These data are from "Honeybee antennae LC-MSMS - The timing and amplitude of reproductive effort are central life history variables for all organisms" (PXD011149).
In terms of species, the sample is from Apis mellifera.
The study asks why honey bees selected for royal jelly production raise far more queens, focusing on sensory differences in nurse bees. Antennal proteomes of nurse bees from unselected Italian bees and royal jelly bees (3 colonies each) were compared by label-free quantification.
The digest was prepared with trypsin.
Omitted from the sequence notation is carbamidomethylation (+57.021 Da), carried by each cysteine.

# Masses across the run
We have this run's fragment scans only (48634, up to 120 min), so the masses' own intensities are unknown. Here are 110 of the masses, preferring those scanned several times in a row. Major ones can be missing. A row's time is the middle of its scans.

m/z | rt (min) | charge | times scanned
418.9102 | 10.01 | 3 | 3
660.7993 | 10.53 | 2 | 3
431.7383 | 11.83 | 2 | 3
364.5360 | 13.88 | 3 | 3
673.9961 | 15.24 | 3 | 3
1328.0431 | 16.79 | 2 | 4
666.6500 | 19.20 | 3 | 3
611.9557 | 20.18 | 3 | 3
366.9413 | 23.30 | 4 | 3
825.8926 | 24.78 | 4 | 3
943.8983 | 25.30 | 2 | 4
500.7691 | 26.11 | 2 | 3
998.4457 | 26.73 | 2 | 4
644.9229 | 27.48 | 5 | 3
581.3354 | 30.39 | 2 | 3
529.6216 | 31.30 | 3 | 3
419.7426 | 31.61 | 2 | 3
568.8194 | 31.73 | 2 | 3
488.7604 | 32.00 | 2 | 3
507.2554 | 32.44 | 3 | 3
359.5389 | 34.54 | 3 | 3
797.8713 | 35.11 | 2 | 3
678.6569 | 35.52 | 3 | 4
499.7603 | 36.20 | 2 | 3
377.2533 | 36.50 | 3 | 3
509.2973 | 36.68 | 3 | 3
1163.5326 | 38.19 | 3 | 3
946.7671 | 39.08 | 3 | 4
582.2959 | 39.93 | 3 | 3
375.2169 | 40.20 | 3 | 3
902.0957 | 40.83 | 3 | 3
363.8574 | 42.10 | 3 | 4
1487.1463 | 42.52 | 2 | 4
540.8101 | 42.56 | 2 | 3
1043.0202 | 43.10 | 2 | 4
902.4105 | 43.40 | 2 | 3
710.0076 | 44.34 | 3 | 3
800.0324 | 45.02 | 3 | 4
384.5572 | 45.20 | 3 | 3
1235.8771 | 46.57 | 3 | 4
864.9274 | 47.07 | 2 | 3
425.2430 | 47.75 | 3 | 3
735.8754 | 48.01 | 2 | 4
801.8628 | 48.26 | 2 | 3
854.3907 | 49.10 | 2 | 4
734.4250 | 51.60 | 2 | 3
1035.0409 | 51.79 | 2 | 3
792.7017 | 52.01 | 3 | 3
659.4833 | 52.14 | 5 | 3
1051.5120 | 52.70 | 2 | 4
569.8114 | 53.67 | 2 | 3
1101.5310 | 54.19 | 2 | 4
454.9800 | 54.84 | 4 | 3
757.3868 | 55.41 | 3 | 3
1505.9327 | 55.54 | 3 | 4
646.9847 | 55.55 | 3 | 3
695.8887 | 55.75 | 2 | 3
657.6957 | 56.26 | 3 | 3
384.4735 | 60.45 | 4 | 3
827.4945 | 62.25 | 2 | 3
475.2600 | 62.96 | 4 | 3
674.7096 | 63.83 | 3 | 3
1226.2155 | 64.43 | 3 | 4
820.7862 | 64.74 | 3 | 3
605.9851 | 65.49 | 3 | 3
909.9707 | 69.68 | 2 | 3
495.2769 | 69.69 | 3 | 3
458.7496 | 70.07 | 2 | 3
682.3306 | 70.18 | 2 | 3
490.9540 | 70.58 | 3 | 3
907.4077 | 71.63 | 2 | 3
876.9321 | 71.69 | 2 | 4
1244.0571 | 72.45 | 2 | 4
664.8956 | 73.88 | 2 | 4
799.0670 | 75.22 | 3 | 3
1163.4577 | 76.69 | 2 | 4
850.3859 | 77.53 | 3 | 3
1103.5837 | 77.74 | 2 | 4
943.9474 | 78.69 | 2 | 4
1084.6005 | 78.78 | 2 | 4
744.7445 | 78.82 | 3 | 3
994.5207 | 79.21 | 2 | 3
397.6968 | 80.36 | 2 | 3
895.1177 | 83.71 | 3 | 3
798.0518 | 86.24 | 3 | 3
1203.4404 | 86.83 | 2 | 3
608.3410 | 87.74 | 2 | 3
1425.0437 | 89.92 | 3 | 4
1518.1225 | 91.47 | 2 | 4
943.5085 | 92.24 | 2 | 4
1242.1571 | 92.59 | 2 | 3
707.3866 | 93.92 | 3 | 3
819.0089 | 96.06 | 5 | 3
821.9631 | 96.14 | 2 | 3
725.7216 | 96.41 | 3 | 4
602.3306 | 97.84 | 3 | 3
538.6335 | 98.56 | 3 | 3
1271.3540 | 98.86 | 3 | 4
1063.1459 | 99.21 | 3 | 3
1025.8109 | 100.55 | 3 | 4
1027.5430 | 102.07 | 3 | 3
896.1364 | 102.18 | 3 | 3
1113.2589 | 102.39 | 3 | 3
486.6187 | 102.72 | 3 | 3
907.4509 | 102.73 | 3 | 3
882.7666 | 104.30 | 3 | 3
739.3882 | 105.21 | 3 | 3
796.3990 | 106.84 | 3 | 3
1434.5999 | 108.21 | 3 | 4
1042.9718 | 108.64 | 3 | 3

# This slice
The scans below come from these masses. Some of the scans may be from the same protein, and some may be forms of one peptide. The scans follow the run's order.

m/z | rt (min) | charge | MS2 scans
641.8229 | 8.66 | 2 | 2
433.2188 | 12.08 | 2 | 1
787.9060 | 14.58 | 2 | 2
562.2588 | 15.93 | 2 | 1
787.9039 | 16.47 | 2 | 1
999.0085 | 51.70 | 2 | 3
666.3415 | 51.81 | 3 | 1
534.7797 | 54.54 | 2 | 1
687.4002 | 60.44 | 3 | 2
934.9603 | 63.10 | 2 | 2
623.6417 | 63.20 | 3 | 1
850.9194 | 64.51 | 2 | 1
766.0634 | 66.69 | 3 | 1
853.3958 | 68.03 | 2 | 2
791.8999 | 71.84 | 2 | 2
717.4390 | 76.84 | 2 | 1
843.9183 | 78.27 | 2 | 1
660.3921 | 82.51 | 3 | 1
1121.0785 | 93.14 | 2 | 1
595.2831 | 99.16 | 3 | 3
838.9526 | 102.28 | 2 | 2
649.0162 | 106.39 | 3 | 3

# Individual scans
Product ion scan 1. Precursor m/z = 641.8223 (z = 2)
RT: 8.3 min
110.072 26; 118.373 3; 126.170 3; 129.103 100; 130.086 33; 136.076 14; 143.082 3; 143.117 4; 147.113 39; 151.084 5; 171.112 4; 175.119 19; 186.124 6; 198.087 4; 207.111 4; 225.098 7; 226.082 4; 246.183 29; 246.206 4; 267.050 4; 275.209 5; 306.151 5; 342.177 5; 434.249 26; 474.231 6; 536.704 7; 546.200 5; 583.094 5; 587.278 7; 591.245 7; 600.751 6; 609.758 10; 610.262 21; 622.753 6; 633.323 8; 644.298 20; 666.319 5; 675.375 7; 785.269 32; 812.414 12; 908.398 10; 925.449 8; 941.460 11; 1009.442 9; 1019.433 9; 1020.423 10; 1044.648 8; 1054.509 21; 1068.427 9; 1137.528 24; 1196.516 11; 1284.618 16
Likeliest peptide: QNVEHAKDDVK - highly likely, 85%
Peaks accounted for:
110.07: immonium H
129.10: y1-18
130.09: y1-17
147.11: y1
225.10: b2-18
226.08: b2-17
246.18: y2
342.18: b3
591.25: b5-17
675.38: y6
812.41: y7
941.46: y8
1020.42: b9-17

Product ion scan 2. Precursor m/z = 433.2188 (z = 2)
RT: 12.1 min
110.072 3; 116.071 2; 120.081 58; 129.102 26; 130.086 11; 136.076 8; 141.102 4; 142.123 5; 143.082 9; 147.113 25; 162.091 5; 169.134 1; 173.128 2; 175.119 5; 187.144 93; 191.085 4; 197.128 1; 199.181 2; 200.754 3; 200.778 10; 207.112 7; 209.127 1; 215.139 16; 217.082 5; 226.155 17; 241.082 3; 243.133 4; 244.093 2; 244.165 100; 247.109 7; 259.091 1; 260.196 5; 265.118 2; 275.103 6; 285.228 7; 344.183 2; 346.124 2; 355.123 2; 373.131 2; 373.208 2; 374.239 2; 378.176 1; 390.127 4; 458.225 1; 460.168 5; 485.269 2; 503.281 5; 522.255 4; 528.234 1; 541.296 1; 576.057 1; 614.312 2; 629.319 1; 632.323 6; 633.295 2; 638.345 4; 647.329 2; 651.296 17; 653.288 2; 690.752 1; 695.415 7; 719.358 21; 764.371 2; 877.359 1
Likeliest peptide: TLEYDPK - almost certain, 99%
Peaks accounted for:
129.10: y1-18
130.09: y1-17
136.08: immonium Y
147.11: y1
187.14: a2
197.13: b2-18
215.14: b2
226.16: y2-18
243.13: LE internal
244.17: y2
344.18: b3
522.26: y4
651.30: y5
Looks chimeric with: FSEENIK, 2+, precursor 433.72. Ions: y2 260.20, y3 374.24, y4 503.28, y5 632.32, y6 719.36

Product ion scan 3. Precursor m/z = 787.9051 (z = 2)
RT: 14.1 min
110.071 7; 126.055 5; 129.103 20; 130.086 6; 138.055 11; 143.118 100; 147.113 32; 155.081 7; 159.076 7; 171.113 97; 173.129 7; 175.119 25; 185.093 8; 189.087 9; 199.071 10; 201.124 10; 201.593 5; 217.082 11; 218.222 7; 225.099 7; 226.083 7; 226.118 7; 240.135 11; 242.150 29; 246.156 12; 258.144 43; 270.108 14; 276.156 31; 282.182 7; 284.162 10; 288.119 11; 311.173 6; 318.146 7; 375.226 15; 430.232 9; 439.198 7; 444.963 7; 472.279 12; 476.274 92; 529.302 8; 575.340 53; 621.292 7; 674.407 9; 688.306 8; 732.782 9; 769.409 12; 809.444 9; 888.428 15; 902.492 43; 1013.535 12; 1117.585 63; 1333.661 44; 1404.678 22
Likeliest peptide: AVASESQNNVVTVEK - almost certain, 99%
Peaks accounted for:
129.10: y1-18
130.09: y1-17
143.12: a2
147.11: y1
159.08: AS internal
171.11: b2
173.13: VT-28 internal
189.09: SE-28 internal
199.07: SE-18 internal
201.12: VT internal
217.08: SE internal
242.15: b3
258.14: y2-18
270.11: ASE-18 internal
276.16: y2
288.12: ASE internal
311.17: b4-18
375.23: y3
476.27: y4
575.34: y5
674.41: y6
902.49: y8
1013.54: y9-17
1117.59: y10
1333.66: y12

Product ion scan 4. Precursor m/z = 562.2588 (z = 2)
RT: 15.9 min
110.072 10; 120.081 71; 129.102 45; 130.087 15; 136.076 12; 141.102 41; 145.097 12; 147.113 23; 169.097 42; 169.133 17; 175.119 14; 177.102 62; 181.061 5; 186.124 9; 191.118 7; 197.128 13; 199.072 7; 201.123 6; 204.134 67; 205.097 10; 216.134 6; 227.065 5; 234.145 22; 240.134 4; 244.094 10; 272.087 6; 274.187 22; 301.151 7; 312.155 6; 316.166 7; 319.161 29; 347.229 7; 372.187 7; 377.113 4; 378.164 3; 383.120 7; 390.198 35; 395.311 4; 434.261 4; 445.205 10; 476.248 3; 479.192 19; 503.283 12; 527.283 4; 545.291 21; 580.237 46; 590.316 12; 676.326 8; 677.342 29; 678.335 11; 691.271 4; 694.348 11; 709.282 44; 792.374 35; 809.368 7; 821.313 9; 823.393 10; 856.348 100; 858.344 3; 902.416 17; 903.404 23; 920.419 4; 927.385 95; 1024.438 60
Likeliest peptide: VPAFETCDGK - almost certain, 99%
Peaks accounted for:
120.08: immonium F
129.10: y1-18
130.09: y1-17
141.10: PA-28 internal
147.11: y1
169.10: PA internal
169.13: a2
186.12: y2-18
197.13: b2
204.13: y2
301.15: y3-18
316.17: PAF internal
319.16: y3
377.11: TCD internal
378.16: FET internal
445.21: PAFE internal
479.19: y4
580.24: y5
691.27: y6-18
709.28: y6
856.35: y7
927.39: y8
1024.44: y9

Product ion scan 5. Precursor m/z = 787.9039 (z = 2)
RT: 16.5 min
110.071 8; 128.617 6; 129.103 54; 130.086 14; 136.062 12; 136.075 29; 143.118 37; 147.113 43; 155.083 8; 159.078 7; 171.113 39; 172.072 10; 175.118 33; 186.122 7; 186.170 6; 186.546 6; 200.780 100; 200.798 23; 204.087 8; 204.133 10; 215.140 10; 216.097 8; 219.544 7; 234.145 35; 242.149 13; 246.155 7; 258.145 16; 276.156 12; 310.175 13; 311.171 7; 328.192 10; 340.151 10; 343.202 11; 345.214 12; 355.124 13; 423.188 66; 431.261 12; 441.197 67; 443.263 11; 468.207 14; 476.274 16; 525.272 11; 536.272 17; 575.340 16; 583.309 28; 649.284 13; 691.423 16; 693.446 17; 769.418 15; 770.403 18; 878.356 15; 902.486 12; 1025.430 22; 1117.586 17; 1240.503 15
Same precursor as scan 3, but 2 min later. Recurring here: that scan's b2, b3, y1, y2, y4, y5, y8 and y10.
Likeliest peptide: AVASESQNNVVTVEK - almost certain, 99%
Peaks accounted for:
129.10: y1-18
130.09: y1-17
143.12: a2
147.11: y1
171.11: b2
242.15: b3
258.15: y2-18
276.16: y2
311.17: b4-18
476.27: y4
575.34: y5
902.49: y8
1117.59: y10

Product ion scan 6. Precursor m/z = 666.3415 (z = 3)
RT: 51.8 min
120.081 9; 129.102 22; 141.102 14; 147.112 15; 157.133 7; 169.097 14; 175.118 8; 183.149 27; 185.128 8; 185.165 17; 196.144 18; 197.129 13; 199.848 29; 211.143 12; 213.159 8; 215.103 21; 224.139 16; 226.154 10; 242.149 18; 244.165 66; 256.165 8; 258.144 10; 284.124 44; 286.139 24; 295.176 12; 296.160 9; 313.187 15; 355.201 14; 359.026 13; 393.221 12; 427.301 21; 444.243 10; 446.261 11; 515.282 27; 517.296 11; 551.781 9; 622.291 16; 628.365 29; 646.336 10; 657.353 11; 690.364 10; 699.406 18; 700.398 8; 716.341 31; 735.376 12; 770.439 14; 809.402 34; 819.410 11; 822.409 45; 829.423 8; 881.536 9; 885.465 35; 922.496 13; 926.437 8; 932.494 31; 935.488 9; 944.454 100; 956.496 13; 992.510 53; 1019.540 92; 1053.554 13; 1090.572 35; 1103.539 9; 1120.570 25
Likeliest peptide: KETIEDLDPADAALAAEPK - almost certain, 99%
Peaks accounted for:
129.10: y1-18
147.11: y1
226.15: y2-18
244.17: y2
256.17: AAL internal
258.14: b2
284.12: DPA internal
355.20: y3-18
444.24: y4
515.28: y5
628.37: y6
699.41: y7
716.34: b6
770.44: y8
829.42: b7
885.47: y9
926.44: b8-18
944.45: b8
956.50: y10
1053.55: y11
Looks chimeric with: IVQGLSINDFAR, 2+, precursor 666.87. Ions: y1 175.12, b2 213.16, y3 393.22, y5 622.29, y6 735.38, y7 822.41, y8 935.49, y9 992.51, y10 1120.57

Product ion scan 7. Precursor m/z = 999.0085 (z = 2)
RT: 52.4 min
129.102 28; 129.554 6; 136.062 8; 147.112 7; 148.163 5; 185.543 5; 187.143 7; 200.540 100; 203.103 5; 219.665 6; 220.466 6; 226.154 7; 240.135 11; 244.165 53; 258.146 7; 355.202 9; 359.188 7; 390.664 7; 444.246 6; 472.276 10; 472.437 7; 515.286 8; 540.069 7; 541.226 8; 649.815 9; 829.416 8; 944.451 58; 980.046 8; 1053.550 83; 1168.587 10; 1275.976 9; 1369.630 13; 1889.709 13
The same neutral mass as scan 6, in a different charge state. The peaks in common include that scan's b2, b7, b8, y1, y2, y4, y5 and y11.
Likeliest peptide: KETIEDLDPADAALAAEPK - almost certain, 99%
Peaks accounted for:
129.10: y1-18
147.11: y1
226.15: y2-18
240.14: b2-18
244.17: y2
258.15: b2
355.20: y3-18
359.19: b3
444.25: y4
472.28: b4
515.29: y5
649.82: b12^2
829.42: b7
944.45: b8
1053.55: y11
1168.59: y12
1369.63: b13

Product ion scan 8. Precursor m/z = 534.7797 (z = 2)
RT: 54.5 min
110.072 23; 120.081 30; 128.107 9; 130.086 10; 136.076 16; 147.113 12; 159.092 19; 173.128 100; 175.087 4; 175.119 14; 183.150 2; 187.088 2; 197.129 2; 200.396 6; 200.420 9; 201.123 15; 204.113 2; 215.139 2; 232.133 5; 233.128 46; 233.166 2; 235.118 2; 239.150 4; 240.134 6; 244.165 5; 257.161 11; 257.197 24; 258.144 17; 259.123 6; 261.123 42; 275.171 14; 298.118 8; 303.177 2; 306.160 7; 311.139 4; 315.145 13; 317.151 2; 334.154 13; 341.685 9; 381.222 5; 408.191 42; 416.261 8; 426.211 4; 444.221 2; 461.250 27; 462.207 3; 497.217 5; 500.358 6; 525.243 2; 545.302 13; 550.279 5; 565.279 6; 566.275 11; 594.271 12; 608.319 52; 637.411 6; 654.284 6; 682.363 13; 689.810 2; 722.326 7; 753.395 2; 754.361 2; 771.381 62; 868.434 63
Likeliest peptide: SIPYFWQK - almost certain, 99%
Peaks accounted for:
120.08: immonium F
130.09: y1-17
136.08: immonium Y
147.11: y1
159.09: immonium W
173.13: a2
201.12: b2
233.13: PY-28 internal
257.16: y2-18
258.14: y2-17
261.12: PY internal
275.17: y2
306.16: FW-28 internal
311.14: YF internal
315.15: WQ internal
334.15: FW internal
408.19: PYF internal
426.21: y6-17^2
444.22: y3-17
461.25: y3
497.22: YFW internal
594.27: PYFW internal
722.33: PYFWQ internal
754.36: y5-17
771.38: y5
868.43: y6

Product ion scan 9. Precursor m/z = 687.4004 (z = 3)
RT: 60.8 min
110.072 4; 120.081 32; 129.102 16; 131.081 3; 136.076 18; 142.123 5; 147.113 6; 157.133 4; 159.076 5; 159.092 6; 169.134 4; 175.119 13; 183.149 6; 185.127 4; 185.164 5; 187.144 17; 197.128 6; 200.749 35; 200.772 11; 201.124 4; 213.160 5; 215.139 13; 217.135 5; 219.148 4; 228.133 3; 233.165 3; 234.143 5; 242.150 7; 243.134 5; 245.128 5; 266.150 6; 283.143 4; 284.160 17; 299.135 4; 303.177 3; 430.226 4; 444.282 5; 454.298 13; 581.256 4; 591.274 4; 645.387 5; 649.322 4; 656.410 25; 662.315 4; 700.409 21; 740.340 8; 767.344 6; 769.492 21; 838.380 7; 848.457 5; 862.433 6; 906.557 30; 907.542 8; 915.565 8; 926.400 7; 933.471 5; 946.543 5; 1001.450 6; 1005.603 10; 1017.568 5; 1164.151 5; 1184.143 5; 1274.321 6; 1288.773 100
Likeliest peptide: LTSASALQPSVVHITGPLIR - highly likely, 90%
Peaks accounted for:
110.07: immonium H
131.08: SA-28 internal
157.13: AL-28 internal
159.08: SA internal
175.12: y1
185.13: AL internal
187.14: a2
197.13: b2-18
215.14: b2
242.15: LQ internal
284.16: b3-18
656.41: y6
700.41: y13-17^2
769.49: y7
906.56: y8
1288.77: y12

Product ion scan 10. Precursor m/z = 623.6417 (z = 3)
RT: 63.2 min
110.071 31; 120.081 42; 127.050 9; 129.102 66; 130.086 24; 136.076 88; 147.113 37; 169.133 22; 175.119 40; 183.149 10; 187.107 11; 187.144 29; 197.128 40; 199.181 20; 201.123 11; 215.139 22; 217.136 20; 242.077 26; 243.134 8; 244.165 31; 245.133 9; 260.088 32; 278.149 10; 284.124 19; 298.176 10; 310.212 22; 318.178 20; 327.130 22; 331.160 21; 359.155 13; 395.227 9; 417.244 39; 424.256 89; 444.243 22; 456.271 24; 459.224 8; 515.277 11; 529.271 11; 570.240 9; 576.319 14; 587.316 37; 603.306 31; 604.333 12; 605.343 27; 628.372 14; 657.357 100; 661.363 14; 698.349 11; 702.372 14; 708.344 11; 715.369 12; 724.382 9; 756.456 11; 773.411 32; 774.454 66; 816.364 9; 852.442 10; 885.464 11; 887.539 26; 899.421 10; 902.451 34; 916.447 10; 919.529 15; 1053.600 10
Relative to scan 7, this peptide measures about 128.10 Da lighter. The peaks in common include scan 7's y1, y2, y4 and y5. Shifted by that mass: that scan's b8 to 816.36 (b7 here).
Likeliest peptide: ETIEDLDPADAALAAEPK - highly likely, 90%
Peaks accounted for:
129.10: y1-18
130.09: y1-17
147.11: y1
187.11: y3^2
244.17: y2
444.24: y4
515.28: y5
570.24: b5-18
628.37: y6
816.36: b7
885.46: y9

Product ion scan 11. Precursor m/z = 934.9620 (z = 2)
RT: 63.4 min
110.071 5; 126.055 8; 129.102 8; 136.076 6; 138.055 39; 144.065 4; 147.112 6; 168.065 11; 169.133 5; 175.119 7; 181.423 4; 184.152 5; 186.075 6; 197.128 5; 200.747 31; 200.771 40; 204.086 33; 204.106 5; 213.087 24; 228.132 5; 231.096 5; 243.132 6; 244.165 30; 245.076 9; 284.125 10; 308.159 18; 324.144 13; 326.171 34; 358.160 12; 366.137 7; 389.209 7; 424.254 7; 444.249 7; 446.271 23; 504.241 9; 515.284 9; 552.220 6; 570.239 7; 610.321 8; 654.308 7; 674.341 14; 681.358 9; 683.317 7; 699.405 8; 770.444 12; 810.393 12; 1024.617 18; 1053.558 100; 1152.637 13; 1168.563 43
The same neutral mass as scan 10, at another charge and at about the same time. Shared peaks include scan 10's y1, y2, y4 and y5.
Likeliest peptide: ETIEDLDPADAALAAEPK - almost certain, 99%
Peaks accounted for:
129.10: y1-18
147.11: y1
213.09: b2-18
231.10: b2
243.13: IE internal
244.17: y2
245.08: ED internal
284.13: DPA internal
326.17: b3-18
358.16: IED internal
444.25: y4
515.28: y5
570.24: b5-18
683.32: b6-18
699.41: y7
770.44: y8
1053.56: y11
1168.56: y12

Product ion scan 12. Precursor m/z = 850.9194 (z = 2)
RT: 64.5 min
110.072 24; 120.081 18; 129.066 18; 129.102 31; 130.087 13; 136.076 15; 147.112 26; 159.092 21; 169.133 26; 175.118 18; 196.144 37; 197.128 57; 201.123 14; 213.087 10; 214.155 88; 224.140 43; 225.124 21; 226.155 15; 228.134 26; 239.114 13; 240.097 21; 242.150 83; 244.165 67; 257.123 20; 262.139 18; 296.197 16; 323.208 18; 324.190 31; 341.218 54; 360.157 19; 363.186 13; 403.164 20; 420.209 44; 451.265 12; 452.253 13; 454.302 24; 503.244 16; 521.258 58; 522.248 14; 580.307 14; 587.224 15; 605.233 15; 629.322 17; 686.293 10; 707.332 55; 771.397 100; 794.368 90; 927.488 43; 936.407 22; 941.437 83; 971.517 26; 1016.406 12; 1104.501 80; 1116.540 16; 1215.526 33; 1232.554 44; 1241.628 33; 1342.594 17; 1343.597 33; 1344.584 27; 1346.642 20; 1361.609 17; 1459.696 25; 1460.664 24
Likeliest peptide: QLVQQYFSWTGTDK - almost certain, 99%
Peaks accounted for:
120.08: immonium F
129.10: y1-18
130.09: y1-17
136.08: immonium Y
147.11: y1
159.09: immonium W
214.16: a2
224.14: b2-18
225.12: b2-17
228.13: VQ internal
242.15: b2
257.12: QQ internal
262.14: y2
323.21: b3-18
324.19: b3-17
341.22: b3
363.19: y3
420.21: y4
451.27: b4-18
452.25: b4-17
503.24: y5-18
521.26: y5
580.31: b5-17
707.33: y6
794.37: y7
941.44: y8
1104.50: y9
1215.53: y10-17
1232.55: y10
1342.59: y11-18
1343.60: y11-17
1459.70: y12

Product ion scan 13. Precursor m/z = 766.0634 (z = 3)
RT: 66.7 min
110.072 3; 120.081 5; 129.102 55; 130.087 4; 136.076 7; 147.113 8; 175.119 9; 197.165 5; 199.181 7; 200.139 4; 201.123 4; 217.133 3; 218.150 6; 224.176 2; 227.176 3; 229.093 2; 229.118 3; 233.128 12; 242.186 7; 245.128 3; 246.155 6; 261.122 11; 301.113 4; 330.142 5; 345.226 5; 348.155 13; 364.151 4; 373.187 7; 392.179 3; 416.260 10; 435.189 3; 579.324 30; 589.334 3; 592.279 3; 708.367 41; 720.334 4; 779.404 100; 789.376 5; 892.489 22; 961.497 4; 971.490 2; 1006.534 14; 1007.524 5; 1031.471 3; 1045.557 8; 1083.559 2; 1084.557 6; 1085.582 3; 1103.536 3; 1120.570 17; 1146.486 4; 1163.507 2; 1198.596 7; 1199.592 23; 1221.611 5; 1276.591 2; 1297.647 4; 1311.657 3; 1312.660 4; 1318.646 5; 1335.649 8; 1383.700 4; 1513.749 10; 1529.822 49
Likeliest peptide: KIPYSPFQNTNNLAEYAVAR - almost certain, 99%
Peaks accounted for:
120.08: immonium F
136.08: immonium Y
175.12: y1
217.13: PF-28 internal
224.18: b2-18
229.09: NN internal
233.13: PY-28 internal
242.19: b2
245.13: PF internal
246.16: y2
261.12: PY internal
330.14: NTN internal
345.23: y3
348.16: PYS internal
364.15: AEY internal
373.19: PFQ internal
416.26: y4
435.19: AEYA internal
579.32: y5
589.33: b5
592.28: PYSPF internal
708.37: y6
720.33: PYSPFQ internal
779.40: y7
892.49: y8
1006.53: y9
1103.54: y10-17
1120.57: y10
1221.61: y11
1318.65: y12-17
1335.65: y12

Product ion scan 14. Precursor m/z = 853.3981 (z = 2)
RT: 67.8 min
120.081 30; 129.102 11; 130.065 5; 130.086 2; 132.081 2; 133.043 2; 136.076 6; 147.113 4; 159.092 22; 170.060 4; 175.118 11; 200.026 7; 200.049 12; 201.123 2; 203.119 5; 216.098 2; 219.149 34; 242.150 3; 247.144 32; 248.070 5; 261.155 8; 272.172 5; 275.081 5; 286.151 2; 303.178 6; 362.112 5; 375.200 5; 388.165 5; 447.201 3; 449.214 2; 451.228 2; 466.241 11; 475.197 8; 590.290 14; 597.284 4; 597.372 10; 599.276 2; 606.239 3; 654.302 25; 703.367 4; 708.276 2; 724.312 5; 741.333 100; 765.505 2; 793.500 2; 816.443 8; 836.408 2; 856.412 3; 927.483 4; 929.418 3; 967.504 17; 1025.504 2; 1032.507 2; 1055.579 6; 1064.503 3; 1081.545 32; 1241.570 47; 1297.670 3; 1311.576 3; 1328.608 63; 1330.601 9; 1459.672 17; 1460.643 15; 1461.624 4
Likeliest peptide: VFMSCNLISGMYQR - almost certain, 99%
Peaks accounted for:
120.08: immonium F
133.04: immonium C(cam)
136.08: immonium Y
175.12: y1
201.12: IS internal
219.15: a2
247.14: b2
248.07: SC internal
275.08: CN internal
286.15: y2-17
303.18: y2
362.11: SCN internal
388.17: CNL internal
449.21: y3-17
466.24: y3
475.20: SCNL internal
597.28: y4
654.30: y5
724.31: y6-17
741.33: y6
836.41: y7-18
967.50: y8
1081.55: y9
1241.57: y10
1311.58: y11-17
1328.61: y11

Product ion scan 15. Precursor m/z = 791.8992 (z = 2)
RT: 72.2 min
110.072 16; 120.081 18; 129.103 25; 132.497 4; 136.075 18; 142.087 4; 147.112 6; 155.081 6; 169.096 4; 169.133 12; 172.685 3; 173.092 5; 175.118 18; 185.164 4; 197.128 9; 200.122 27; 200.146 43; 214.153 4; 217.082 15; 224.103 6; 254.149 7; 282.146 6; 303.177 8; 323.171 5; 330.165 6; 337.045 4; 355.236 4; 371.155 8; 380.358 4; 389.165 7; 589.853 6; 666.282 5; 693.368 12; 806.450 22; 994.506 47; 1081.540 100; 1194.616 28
Likeliest peptide: ATSEISGMLNYIGAR - almost certain, 99%
Peaks accounted for:
136.08: immonium Y
155.08: b2-18
173.09: b2
175.12: y1
217.08: SE internal
303.18: y3
330.17: SEI internal
371.16: b4-18
389.17: b4
693.37: y6
806.45: y7
994.51: y9
1081.54: y10
1194.62: y11

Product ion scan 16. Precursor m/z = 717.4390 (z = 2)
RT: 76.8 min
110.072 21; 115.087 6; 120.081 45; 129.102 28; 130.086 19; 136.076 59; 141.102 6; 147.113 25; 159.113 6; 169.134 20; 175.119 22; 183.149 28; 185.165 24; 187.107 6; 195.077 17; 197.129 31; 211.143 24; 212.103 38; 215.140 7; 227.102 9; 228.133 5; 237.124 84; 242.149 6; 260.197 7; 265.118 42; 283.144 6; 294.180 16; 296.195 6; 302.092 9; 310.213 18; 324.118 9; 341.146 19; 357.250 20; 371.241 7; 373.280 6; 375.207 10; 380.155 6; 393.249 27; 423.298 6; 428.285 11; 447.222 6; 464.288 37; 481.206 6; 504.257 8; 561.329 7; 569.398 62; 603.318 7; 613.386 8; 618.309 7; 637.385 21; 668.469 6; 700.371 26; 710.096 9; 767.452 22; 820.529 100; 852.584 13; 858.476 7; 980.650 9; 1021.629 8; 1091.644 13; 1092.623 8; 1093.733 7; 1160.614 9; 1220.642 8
Likeliest peptide: NPEIQAIVPVLLK - almost certain, 99%
Peaks accounted for:
129.10: y1-18
130.09: y1-17
147.11: y1
195.08: b2-17
212.10: b2
260.20: y2
296.20: VPV internal
310.21: IVP internal
324.12: b3-17
341.15: b3
373.28: y3
423.30: PVLL internal
569.40: y5
668.47: y6
852.58: y8
980.65: y9
1093.73: y10

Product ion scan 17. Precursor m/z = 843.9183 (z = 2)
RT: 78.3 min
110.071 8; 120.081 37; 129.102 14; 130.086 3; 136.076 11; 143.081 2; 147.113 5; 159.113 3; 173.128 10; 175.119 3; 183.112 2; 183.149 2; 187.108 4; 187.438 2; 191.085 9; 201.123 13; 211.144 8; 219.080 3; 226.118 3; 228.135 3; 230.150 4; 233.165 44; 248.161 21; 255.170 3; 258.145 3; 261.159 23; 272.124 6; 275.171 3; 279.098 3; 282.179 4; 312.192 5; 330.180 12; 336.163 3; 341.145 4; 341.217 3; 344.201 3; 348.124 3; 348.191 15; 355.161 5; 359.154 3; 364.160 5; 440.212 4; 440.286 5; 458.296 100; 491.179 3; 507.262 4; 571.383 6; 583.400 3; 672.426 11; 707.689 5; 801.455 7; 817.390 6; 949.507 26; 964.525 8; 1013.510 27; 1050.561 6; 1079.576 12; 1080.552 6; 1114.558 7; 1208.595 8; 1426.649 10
Likeliest peptide: LFSMEDYETLPLTK - almost certain, 99%
Peaks accounted for:
120.08: immonium F
129.10: y1-18
130.09: y1-17
136.08: immonium Y
147.11: y1
183.15: LP-28 internal
191.09: SM-28 internal
211.14: LP internal
219.08: SM internal
230.15: y2-18
233.17: a2
248.16: y2
261.16: b2
279.10: DY internal
312.19: TLP internal
330.18: b3-18
348.12: SME internal
348.19: b3
440.29: y4-18
458.30: y4
571.38: y5
672.43: y6
964.53: y8
1079.58: y9
1208.60: y10
1426.65: y12

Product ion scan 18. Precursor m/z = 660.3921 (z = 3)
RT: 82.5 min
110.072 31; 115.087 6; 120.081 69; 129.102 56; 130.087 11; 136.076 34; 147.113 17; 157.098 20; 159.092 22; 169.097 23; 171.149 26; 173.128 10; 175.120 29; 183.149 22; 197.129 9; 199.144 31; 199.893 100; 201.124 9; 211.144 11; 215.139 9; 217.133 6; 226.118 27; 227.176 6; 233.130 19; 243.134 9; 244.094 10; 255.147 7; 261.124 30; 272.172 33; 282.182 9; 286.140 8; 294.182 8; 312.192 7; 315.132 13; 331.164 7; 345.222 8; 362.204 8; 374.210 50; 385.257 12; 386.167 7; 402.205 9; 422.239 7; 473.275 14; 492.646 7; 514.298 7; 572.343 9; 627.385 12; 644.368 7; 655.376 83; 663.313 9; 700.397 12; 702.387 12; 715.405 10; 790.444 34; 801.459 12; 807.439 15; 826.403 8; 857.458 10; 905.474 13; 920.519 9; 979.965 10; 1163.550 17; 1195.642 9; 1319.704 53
Likeliest peptide: VVLPYLVPQLTTPPVNTK - more likely than not, 75%
Peaks accounted for:
129.10: y1-18
130.09: y1-17
136.08: immonium Y
147.11: y1
171.15: a2
199.14: b2
362.20: y3
572.34: b5
655.38: y6

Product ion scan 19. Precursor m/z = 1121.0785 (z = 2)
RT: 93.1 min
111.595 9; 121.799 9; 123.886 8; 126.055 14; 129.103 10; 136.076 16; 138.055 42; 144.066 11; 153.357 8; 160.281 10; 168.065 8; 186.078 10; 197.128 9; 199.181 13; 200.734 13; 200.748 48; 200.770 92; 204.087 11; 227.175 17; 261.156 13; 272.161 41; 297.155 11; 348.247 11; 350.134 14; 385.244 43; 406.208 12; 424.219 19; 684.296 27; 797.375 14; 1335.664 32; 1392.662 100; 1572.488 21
Likeliest peptide: ILTGLSTYGPAQELLMEYNK - highly likely, 90%
Peaks accounted for:
129.10: y1-18
136.08: immonium Y
199.18: a2
227.18: b2
261.16: y2
272.16: LTG internal
297.16: PAQ internal
385.24: b4
406.21: y3-18
424.22: y3
684.30: y5
797.38: y6
1335.66: y11
1392.66: y12

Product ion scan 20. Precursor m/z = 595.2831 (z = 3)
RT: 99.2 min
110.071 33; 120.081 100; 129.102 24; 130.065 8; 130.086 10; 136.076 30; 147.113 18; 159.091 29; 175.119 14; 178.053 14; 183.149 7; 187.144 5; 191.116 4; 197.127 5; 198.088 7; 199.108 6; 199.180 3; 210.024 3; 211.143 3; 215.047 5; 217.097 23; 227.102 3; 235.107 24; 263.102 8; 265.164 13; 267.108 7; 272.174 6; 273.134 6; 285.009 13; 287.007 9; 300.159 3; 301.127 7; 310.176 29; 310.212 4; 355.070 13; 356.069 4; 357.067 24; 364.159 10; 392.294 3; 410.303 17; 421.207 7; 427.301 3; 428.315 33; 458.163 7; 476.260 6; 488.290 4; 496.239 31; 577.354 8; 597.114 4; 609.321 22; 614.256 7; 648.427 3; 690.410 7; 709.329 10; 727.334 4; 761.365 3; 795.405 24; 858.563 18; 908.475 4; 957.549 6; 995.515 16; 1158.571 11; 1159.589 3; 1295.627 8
Likeliest peptide: FDPEHYSIWLGEYK - almost certain, 99%
Peaks accounted for:
110.07: immonium H
120.08: immonium F
129.10: y1-18
130.09: y1-17
136.08: immonium Y
147.11: y1
159.09: immonium W
199.11: PE-28 internal
227.10: PE internal
235.11: a2
263.10: b2
267.11: EH internal
273.13: HY-28 internal
301.13: HY internal
310.18: y2
364.16: PEH internal
421.21: y3-18
496.24: y4
609.32: y5
614.26: PEHYS internal
727.33: PEHYSI internal
761.37: y12^2
795.41: y6
908.48: y7
995.52: y8
1158.57: y9
1295.63: y10

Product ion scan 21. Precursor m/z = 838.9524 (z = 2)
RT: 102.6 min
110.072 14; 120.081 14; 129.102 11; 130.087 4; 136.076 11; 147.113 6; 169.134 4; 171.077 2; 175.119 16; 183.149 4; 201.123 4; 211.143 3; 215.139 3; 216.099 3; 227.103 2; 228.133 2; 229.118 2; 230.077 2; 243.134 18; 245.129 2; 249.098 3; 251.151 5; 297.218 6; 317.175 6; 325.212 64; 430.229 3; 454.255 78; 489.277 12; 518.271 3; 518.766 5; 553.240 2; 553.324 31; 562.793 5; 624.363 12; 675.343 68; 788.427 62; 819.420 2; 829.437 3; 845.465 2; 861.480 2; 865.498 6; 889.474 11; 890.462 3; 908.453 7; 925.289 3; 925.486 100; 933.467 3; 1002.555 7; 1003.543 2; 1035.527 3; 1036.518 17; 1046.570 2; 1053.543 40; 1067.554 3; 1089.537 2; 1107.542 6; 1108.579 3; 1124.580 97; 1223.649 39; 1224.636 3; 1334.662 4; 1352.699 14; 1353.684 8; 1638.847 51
Likeliest peptide: unidentified

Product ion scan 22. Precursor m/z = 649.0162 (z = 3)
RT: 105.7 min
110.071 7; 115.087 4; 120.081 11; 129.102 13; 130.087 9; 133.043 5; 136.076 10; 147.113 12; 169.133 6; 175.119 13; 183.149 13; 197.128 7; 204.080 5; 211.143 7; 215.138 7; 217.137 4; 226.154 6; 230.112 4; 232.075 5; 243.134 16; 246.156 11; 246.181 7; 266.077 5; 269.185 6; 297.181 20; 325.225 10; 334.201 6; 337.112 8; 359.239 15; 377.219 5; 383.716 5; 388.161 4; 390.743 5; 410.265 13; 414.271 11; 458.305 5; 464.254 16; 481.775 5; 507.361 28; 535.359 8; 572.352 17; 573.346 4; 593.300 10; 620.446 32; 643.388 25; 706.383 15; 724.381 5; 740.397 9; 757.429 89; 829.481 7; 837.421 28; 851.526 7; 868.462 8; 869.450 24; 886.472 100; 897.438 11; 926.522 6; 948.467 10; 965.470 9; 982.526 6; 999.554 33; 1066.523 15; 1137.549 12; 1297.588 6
Likeliest peptide: unknown

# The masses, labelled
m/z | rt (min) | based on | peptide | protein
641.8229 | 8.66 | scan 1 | QNVEHAKDDVK | Elongation factor 1-gamma (A0A7M7IHB7)
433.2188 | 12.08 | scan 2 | TLEYDPK | Elongation factor 1-gamma (A0A7M7IHB7)
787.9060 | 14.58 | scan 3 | AVASESQNNVVTVEK | Uncharacterized protein LOC102655220 (A0A7M7H6T6)
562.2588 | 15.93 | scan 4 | VPAFETCDGK | Elongation factor 1-gamma (A0A7M7IHB7)
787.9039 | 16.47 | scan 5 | AVASESQNNVVTVEK | Uncharacterized protein LOC102655220 (A0A7M7H6T6)
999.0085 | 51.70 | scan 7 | KETIEDLDPADAALAAEPK | Elongation factor 1-gamma (A0A7M7IHB7)
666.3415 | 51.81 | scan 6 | KETIEDLDPADAALAAEPK | Elongation factor 1-gamma (A0A7M7IHB7)
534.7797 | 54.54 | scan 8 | SIPYFWQK | Elongation factor 1-gamma (A0A7M7IHB7)
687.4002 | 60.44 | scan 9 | LTSASALQPSVVHITGPLIR | EIF-2-alpha kinase activator GCN1 (A0A7M7R5E8)
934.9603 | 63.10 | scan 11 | ETIEDLDPADAALAAEPK | Elongation factor 1-gamma (A0A7M7IHB7)
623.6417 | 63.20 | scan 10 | ETIEDLDPADAALAAEPK | Elongation factor 1-gamma (A0A7M7IHB7)
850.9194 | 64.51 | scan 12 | QLVQQYFSWTGTDK | Elongation factor 1-gamma (A0A7M7IHB7)
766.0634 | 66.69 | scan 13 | KIPYSPFQNTNNLAEYAVAR | Probable NADH dehydrogenase [ubiquinone] iron-sulfur protein 7, mitochondrial (A0A7M7R6S2)
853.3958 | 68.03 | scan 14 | VFMSCNLISGMYQR | Elongation factor 1-gamma (A0A7M7IHB7)
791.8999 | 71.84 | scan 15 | ATSEISGMLNYIGAR | Uncharacterized protein LOC102655220 (A0A7M7H6T6)
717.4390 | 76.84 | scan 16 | NPEIQAIVPVLLK | EIF-2-alpha kinase activator GCN1 (A0A7M7R5E8)
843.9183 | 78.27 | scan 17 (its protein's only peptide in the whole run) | LFSMEDYETLPLTK | 5-formyltetrahydrofolate cyclo-ligase (A0A7M7GAN9) (rests on one peptide)
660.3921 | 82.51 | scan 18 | VVLPYLVPQLTTPPVNTK (uncertain) | EIF-2-alpha kinase activator GCN1 (A0A7M7R5E8), if the peptide is right
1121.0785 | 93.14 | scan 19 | ILTGLSTYGPAQELLMEYNK | EIF-2-alpha kinase activator GCN1 (A0A7M7R5E8)
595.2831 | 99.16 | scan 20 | FDPEHYSIWLGEYK | Elongation factor 1-gamma (A0A7M7IHB7)
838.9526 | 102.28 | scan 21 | unassigned | -
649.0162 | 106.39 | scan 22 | unassigned | -

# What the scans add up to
- Scans 1, 2, 4, 6, 7, 8, 10, 11, 12, 14 and 20: 9 peptides of Elongation factor 1-gamma (551211, A0A7M7IHB7). These scans cover residues 55-64, 123-133, 210-216, 247-265, 295-316, 324-337 and 400-413 of its 425 residues.
- Scans 3, 5 and 15: 2 peptides of Uncharacterized protein LOC102655220 (LOC102655220, A0A7M7H6T6). These scans cover residues 62-76 and 187-201 of its 206 residues.
- Scans 9, 16 and 19: 3 peptides of EIF-2-alpha kinase activator GCN1 (409457, A0A7M7R5E8). These scans cover residues 583-602, 1543-1555 and 2267-2286 of its 2646 residues. Scan 18 may belong here too.